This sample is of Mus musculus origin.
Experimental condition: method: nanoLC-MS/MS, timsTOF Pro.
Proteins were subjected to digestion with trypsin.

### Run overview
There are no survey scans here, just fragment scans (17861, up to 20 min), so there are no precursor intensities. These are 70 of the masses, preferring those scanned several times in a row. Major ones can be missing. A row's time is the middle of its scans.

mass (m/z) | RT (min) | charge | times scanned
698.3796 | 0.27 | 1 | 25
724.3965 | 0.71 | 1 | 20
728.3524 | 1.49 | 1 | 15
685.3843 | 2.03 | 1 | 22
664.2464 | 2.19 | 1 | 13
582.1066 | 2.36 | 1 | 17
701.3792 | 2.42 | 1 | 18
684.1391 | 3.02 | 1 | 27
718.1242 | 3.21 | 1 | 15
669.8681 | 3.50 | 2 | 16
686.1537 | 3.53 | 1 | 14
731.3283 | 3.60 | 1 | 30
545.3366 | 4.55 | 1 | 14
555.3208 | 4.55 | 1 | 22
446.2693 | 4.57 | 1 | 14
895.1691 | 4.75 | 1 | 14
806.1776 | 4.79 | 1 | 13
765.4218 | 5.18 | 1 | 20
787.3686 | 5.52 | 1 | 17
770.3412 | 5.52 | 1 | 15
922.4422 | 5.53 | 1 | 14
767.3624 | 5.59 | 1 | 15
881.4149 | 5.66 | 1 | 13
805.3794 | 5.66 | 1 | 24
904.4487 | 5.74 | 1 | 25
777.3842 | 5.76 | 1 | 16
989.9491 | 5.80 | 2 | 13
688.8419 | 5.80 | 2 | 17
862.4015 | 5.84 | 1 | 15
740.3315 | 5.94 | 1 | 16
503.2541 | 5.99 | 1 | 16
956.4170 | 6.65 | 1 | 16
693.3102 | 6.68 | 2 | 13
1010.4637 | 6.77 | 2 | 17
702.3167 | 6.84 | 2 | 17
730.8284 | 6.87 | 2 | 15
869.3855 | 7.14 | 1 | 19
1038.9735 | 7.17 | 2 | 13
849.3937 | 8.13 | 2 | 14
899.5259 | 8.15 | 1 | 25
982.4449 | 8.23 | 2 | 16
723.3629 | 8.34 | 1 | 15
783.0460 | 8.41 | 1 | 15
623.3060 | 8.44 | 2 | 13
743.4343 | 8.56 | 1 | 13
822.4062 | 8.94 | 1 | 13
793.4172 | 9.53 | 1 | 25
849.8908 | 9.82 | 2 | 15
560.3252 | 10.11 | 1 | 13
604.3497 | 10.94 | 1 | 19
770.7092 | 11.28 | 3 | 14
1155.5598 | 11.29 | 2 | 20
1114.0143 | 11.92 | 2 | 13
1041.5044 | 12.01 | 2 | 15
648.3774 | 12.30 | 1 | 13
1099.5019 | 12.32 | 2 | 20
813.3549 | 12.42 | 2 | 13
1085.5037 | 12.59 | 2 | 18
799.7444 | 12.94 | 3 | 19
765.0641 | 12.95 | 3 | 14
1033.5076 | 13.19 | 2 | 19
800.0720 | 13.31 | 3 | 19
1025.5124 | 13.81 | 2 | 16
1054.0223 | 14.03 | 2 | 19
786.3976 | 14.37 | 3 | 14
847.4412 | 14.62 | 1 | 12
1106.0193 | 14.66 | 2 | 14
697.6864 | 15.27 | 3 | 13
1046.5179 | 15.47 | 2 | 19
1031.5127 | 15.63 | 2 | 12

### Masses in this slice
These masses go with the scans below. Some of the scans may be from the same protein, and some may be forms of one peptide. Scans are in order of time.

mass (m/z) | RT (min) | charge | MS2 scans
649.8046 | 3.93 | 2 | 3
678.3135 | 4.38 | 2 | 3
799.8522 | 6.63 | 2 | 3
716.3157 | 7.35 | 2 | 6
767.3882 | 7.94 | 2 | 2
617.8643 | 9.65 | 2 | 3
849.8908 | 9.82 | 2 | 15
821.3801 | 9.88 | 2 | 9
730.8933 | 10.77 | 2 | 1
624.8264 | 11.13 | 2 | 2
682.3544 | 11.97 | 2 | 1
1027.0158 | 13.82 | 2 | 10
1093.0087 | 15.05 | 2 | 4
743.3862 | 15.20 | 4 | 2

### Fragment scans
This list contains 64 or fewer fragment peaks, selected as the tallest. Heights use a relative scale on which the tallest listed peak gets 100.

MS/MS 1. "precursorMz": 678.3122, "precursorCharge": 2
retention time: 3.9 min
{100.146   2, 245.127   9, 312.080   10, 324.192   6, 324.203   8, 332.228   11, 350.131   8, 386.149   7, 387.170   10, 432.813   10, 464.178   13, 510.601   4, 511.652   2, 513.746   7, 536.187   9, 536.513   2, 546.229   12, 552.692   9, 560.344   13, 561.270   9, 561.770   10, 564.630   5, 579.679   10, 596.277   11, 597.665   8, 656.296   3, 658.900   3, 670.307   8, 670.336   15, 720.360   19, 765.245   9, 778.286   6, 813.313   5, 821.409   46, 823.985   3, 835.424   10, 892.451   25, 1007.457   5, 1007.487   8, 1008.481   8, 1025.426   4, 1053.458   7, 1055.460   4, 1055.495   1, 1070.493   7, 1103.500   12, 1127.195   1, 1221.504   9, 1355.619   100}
Proposed peptide: FSNDATC[Carbamidomethyl]DIK[Carbamidomethyl]K
Match confidence: 0.70
Alternative assignments: something unlisted 0.30
Protein: Pyruvate dehydrogenase E1 component subunit alpha, testis-specific form, mitochondrial (Pdha2, P35487), if the peptide is right
Fragment ions:
mz,ion
332.228,y2
464.178,b4
560.344,y4
561.270,y9++
561.770,y9++ isotope
596.277,y10-NH3++
720.360,y5
778.286,b7-H2O
821.409,y6
892.451,y7
1007.487,y8
1103.500,y9-H2O
1355.619,prec

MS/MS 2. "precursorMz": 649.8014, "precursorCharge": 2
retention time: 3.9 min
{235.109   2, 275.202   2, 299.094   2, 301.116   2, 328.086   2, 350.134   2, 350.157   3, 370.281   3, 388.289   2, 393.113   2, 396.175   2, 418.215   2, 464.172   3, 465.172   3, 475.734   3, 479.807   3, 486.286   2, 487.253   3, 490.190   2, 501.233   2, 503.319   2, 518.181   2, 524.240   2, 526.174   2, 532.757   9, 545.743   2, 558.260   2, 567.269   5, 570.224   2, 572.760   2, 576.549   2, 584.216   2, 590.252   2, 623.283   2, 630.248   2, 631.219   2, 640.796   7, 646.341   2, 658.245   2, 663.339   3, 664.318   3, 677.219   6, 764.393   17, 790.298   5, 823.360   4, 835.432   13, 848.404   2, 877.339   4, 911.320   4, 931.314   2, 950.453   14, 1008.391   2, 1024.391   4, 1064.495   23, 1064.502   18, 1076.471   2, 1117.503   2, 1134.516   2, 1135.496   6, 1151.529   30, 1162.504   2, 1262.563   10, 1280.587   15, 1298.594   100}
Proposed peptide: FSNDATC[Carbamidomethyl]DIKK
Match confidence: 0.99
Protein: Pyruvate dehydrogenase E1 component subunit alpha, testis-specific form, mitochondrial (Pdha2, P35487)
Fragment ions:
mz,ion
235.109,b2
275.202,y2
370.281,y3-H2O
388.289,y3
418.215,y7++
464.172,b4
475.734,y8++
486.286,y4-NH3
503.319,y4
518.181,b5-NH3
524.240,y9-NH3++
532.757,y9++
567.269,y10-H2O++
640.796,prec-H2O++
663.339,y5
764.393,y6
835.432,y7
911.320,b8
950.453,y8
1024.391,b9
1064.502,y9
1134.516,y10-NH3
1151.529,y10
1298.594,prec

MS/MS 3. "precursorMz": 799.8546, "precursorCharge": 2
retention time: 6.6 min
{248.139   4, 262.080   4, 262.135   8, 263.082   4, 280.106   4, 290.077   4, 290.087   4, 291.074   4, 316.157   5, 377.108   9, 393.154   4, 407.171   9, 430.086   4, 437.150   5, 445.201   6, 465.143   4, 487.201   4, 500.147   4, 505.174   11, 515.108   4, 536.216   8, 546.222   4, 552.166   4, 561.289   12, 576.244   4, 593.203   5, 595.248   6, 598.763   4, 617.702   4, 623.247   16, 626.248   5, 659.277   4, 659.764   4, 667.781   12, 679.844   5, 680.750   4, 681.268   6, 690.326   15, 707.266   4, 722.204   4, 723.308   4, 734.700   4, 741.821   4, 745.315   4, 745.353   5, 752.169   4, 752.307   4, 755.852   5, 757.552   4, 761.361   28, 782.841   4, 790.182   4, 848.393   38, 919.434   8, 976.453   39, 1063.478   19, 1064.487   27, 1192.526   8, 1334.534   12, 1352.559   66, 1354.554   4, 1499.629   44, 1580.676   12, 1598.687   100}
Proposed peptide: VFC[Carbamidomethyl]ESGASAEEVADK
Match confidence: 0.99
Protein: Threonine synthase-like 1 (Thnsl1, Q8BH55)
Fragment ions:
mz,ion
262.135,y2
290.077,internal-C[Carbamidomethyl]E
377.108,internal-C[Carbamidomethyl]ES
407.171,b3
437.150,internal-FC[Carbamidomethyl]E
536.216,b4
561.289,y5
595.248,a5
623.247,b5
667.781,y13-H2O++
690.326,y6
761.361,y7
848.393,y8
919.434,y9
976.453,y10
1063.478,y11
1192.526,y12
1334.534,y13-H2O
1352.559,y13
1499.629,y14
1598.687,prec

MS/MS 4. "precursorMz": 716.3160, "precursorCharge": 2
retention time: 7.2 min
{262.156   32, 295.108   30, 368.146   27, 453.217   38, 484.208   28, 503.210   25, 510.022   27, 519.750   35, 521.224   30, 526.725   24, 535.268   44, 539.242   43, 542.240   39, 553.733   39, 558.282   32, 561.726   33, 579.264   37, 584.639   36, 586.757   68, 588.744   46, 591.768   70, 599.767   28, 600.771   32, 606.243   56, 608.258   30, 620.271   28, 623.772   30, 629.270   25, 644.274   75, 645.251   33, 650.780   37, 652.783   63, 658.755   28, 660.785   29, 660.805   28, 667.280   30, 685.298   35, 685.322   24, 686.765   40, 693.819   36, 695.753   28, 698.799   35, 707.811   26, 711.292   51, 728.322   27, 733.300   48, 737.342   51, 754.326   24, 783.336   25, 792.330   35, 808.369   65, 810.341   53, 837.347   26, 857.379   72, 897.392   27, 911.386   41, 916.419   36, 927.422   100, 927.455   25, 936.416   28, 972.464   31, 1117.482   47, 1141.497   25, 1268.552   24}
Proposed peptide: unassigned

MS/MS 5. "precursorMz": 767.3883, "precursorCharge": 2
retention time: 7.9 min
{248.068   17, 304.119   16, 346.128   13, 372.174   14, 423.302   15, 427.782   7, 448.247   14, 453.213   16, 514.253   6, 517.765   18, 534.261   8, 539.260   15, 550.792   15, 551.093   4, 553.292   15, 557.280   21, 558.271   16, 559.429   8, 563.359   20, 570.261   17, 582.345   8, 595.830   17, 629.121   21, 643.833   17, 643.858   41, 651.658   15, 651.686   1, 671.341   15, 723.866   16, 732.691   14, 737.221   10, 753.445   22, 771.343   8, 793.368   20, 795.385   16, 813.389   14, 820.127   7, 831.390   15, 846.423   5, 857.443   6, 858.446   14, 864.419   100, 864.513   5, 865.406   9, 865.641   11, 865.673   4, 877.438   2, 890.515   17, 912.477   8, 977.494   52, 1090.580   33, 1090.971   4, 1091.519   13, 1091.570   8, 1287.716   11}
Proposed peptide: SC[Carbamidomethyl]PVLIASTAHYSK
Match confidence: 0.99
Protein: Threonine synthase-like 1 (Thnsl1, Q8BH55)
Fragment ions:
mz,ion
248.068,b2
534.261,y4
539.260,b5-H2O
643.858,y12++
723.866,y13++
793.368,y7
864.419,y8
977.494,y9
1090.580,y10

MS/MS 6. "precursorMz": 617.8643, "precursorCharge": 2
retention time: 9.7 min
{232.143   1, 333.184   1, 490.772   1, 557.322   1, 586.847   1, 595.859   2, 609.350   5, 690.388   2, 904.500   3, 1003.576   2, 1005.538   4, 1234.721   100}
Proposed peptide: none found

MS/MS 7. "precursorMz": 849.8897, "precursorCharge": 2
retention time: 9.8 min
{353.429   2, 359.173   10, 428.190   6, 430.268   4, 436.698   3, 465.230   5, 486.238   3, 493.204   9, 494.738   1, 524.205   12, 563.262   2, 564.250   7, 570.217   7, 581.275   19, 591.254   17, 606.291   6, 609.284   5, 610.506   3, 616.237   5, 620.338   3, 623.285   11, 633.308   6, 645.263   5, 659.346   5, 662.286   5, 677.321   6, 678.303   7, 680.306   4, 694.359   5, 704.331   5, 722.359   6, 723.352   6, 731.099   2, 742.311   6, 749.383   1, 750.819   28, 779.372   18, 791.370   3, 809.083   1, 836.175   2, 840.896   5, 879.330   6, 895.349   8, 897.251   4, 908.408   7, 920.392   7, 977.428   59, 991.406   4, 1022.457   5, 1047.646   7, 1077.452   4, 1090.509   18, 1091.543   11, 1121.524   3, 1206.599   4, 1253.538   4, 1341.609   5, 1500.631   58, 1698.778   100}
Proposed peptide: VVC[Carbamidomethyl]SYLGENALC[Carbamidomethyl]E[Carbamidomethyl]K
Match confidence: 0.70
Alternative assignments: something unlisted 0.30
Protein: Succinyl-CoA:3-ketoacid coenzyme A transferase 2A, mitochondrial (Oxct2a, Q9JJN4) (or a close relative), if the peptide is right
Fragment ions:
mz,ion
359.173,b3
428.190,b4-H2O
493.204,y3
591.254,b5-H2O
606.291,y4
662.286,y11-NH3++
677.321,y5
694.359,a6
704.331,b6-H2O
722.359,b6
742.311,y12-NH3++
750.819,y12++
779.372,b7
791.370,y6
840.896,prec-H2O++
908.408,b8
920.392,y7
977.428,y8
1022.457,b9
1090.509,y9
1206.599,b11
1500.631,y12
1698.778,prec

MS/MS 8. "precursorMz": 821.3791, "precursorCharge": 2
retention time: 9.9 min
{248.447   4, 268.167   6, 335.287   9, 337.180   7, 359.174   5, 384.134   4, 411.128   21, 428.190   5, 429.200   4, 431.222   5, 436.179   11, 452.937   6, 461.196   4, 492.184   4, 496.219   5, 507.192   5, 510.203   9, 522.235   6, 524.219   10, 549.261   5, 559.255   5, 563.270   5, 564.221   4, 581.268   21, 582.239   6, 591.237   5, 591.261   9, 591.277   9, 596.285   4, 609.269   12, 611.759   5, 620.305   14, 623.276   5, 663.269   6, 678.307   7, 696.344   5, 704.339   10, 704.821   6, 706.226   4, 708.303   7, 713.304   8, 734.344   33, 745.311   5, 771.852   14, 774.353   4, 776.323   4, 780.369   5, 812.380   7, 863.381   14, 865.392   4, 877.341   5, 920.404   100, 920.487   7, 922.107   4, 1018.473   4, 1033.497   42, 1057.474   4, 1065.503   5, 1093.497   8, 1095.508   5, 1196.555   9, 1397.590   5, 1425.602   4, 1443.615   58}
Proposed peptide: VVC[Carbamidomethyl]SYLGENALC[Carbamidomethyl]EK
Match confidence: 0.99
Protein: Succinyl-CoA:3-ketoacid coenzyme A transferase 2A, mitochondrial (Oxct2a, Q9JJN4) (or a close relative)
Fragment ions:
mz,ion
359.174,b3
411.128,internal-C[Carbamidomethyl]SY
428.190,b4-H2O
436.179,y3
510.203,internal-VC[Carbamidomethyl]SY
549.261,y4
581.268,a5
591.261,b5-H2O
609.269,b5
620.305,y5
704.339,b6-H2O
713.304,y12-H2O++
734.344,y6
771.852,y13++
812.380,prec-H2O++
863.381,y7
920.404,y8
1033.497,y9
1065.503,a10
1093.497,b10
1196.555,y10
1425.602,y12-H2O
1443.615,y12

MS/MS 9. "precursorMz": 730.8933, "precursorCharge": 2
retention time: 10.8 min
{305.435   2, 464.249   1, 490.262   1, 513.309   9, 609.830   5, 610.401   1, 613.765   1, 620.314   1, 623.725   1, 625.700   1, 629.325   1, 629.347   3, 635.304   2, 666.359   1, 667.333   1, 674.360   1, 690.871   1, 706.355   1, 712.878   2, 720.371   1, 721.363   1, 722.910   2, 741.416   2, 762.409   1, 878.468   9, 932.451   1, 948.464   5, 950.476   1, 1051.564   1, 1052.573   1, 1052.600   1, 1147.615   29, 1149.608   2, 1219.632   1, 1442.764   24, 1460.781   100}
Proposed peptide: EIAPATHLDPQLR
Match confidence: 0.99
Protein: Pyruvate carboxylase, mitochondrial (Pc, Q05920)
Fragment ions:
mz,ion
464.249,b5-H2O
490.262,y8++
513.309,y4
609.830,y11++
635.304,internal-PATHLD
666.359,y12++
720.371,b7
741.416,y6
878.468,y7
948.464,b9
1147.615,y10

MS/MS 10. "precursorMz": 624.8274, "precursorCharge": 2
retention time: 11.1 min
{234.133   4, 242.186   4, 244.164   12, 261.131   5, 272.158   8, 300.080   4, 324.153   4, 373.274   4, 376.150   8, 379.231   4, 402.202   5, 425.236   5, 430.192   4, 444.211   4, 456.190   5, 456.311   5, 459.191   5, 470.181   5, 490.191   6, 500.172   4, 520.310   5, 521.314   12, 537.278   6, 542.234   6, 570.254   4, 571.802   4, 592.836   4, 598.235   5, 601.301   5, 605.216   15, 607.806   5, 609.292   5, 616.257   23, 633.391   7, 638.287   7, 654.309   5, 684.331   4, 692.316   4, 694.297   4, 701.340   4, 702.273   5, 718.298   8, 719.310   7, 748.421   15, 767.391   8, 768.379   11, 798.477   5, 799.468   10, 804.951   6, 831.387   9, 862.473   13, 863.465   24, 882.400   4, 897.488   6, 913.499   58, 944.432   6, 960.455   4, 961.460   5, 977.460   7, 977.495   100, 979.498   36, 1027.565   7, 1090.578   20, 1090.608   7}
Proposed peptide: [Carbamidomethyl]-TLDNDIM[Oxidation]LIK
Match confidence: 0.85
Alternative assignments: something unlisted 0.15
Protein: Trypsin (P00761, Sus scrofa), a common contaminant
Fragment ions:
mz,ion
242.186,y2-H2O
244.164,a2
272.158,b2
373.274,y3
376.150,internal-DIM[Oxidation]
456.311,y4-CH4SO
490.191,internal-NDIM[Oxidation]
520.310,y4
537.278,y9-NH3++
598.235,b5-H2O
616.257,b5
633.391,y5
748.421,y6
862.473,y7
960.455,y8-NH3
977.495,y8
1090.578,y9

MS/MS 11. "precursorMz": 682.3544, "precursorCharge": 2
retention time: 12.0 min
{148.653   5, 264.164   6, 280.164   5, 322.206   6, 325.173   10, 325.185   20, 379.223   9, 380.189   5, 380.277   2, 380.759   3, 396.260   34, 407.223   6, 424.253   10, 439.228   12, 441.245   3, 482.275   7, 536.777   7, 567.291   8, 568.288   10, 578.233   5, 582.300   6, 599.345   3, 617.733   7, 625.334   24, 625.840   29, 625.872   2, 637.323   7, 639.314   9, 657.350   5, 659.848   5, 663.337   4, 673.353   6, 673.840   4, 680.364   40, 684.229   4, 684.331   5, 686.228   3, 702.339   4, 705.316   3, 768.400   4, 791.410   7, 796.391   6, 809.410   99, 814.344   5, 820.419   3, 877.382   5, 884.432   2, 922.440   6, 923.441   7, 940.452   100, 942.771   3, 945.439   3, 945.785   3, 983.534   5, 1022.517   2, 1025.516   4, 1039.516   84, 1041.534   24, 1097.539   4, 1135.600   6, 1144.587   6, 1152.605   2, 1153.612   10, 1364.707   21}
Proposed peptide: [Carbamidomethyl]-GPIVMELQTYR
Match confidence: 0.90
Protein: Pyruvate dehydrogenase E1 component subunit alpha, testis-specific form, mitochondrial (Pdha2, P35487)
Fragment ions:
mz,ion
325.185,b3
396.260,a4
424.253,b4
439.228,y3
567.291,y4
568.288,y9-NH3++
625.334,y10++
625.840,y10++ isotope
663.337,y5-NH3
673.353,prec-H2O++
673.840,prec-NH3++
680.364,y5
684.331,b6
791.410,y6-H2O
809.410,y6
922.440,y7-H2O
940.452,y7
1039.516,y8
1152.605,y9

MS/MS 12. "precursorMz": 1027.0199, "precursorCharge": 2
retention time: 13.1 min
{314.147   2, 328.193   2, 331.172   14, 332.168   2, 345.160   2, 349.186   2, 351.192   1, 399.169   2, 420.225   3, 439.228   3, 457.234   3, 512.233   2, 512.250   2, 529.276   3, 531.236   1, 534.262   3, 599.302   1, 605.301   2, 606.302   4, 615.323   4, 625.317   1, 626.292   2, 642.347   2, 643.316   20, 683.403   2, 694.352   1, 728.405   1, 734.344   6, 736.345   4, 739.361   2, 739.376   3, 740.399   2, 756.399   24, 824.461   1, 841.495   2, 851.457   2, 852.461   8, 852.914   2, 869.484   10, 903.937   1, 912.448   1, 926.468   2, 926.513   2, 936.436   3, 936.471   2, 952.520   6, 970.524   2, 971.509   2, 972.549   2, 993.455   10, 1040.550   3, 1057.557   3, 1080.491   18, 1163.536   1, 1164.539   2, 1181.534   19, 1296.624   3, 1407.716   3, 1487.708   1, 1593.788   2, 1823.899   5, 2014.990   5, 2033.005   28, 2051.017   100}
Proposed peptide: AKQEKVSAQC[Carbamidomethyl]LSEIEMAK at M+3
Match confidence: 0.40
Alternative assignments: something unlisted 0.60
Protein: Flotillin-1 (Flot1, O08917), if the peptide is right
Fragment ions:
mz,ion
328.193,b3
331.172,y3-H2O
349.186,y3
439.228,b4-H2O
457.234,b4
852.914,y15-H2O++
970.524,b9
1080.491,y9
1593.788,y14

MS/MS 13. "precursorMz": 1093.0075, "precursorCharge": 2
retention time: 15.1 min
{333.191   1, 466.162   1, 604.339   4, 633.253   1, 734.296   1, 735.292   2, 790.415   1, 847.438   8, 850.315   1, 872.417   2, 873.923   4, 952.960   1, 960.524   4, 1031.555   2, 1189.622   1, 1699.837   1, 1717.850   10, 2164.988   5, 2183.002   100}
Proposed peptide: YDSAQATDGSGTALGWTVAWK
Match confidence: 0.40
Alternative assignments: something unlisted 0.60
Fragment ions:
mz,ion
333.191,y2
604.339,y5
790.415,y6
847.438,y7
960.524,y8
1031.555,y9
1189.622,y11

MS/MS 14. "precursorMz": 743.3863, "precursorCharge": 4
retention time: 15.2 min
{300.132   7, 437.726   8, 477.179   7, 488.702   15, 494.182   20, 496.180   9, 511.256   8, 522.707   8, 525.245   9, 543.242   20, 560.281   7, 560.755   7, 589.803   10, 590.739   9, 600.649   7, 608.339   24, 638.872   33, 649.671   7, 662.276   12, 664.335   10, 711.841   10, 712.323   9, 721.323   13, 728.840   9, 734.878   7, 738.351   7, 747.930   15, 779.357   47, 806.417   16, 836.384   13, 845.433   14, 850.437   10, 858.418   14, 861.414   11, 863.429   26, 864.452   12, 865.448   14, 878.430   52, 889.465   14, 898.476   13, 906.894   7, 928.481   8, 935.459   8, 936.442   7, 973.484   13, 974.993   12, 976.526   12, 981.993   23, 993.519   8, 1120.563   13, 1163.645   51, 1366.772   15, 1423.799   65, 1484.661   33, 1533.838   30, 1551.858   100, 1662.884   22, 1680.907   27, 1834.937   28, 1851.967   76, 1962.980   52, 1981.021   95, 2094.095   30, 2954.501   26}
Proposed peptide: LGEHNINVLEGNEQFIDAANIIKH[Carbamidomethyl]PK
Match confidence: 0.25
Alternative assignments: LGEHNINVLEGNEQFID[Carbamidomethyl]AANIIKHPK 0.10; something unlisted 0.65
Protein: trypsin (Try10, Q792Z1), if the peptide is right
Fragment ions (top candidate):
mz,ion
638.872,y11++
664.335,b6
889.465,y15-NH3++
981.993,y17-H2O++
1163.645,y10
1423.799,y12
1533.838,y13-H2O
1551.858,y13
1662.884,y14-H2O
1680.907,y14
1834.937,y16-NH3
1851.967,y16
1962.980,y17-H2O
1981.021,y17
2094.095,y18

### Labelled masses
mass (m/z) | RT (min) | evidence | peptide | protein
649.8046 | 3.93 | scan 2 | FSNDATC[Carbamidomethyl]DIKK | Pdha2
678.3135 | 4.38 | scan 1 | FSNDATC[Carbamidomethyl]DIK[Carbamidomethyl]K (uncertain) | Pdha2, if the peptide is right
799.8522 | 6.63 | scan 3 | VFC[Carbamidomethyl]ESGASAEEVADK | Thnsl1
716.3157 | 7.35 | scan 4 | not assigned | -
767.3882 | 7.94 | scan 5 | SC[Carbamidomethyl]PVLIASTAHYSK | Thnsl1
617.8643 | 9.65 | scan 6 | not assigned | -
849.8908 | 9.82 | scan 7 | VVC[Carbamidomethyl]SYLGENALC[Carbamidomethyl]E[Carbamidomethyl]K (uncertain) | Oxct2a (or a close relative), if the peptide is right
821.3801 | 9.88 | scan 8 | VVC[Carbamidomethyl]SYLGENALC[Carbamidomethyl]EK | Oxct2a (or a close relative)
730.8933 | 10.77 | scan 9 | EIAPATHLDPQLR | Pc
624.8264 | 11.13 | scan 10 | [Carbamidomethyl]-TLDNDIM[Oxidation]LIK | Trypsin (P00761) of Sus scrofa, a contaminant
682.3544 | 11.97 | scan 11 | [Carbamidomethyl]-GPIVMELQTYR | Pdha2
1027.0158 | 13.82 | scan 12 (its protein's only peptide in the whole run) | AKQEKVSAQC[Carbamidomethyl]LSEIEMAK at M+3 (only a guess) | Flot1, if the peptide is right (rests on one peptide)
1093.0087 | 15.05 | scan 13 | YDSAQATDGSGTALGWTVAWK (only a guess) | -
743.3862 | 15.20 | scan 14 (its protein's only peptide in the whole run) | LGEHNINVLEGNEQFIDAANIIKH[Carbamidomethyl]PK (only a guess) | Try10, if the peptide is right (rests on one peptide)

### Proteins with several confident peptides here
- Scans 2 and 11: 2 peptides of Pyruvate dehydrogenase E1 component subunit alpha, testis-specific form, mitochondrial (Pdha2, P35487). These scans cover residues 31-41 and 279-289 of its 391 residues. Scan 1 may belong here too.
- Scans 3 and 5: 2 peptides of Threonine synthase-like 1 (Thnsl1, Q8BH55). These scans cover residues 201-215 and 657-670 of its 747 residues.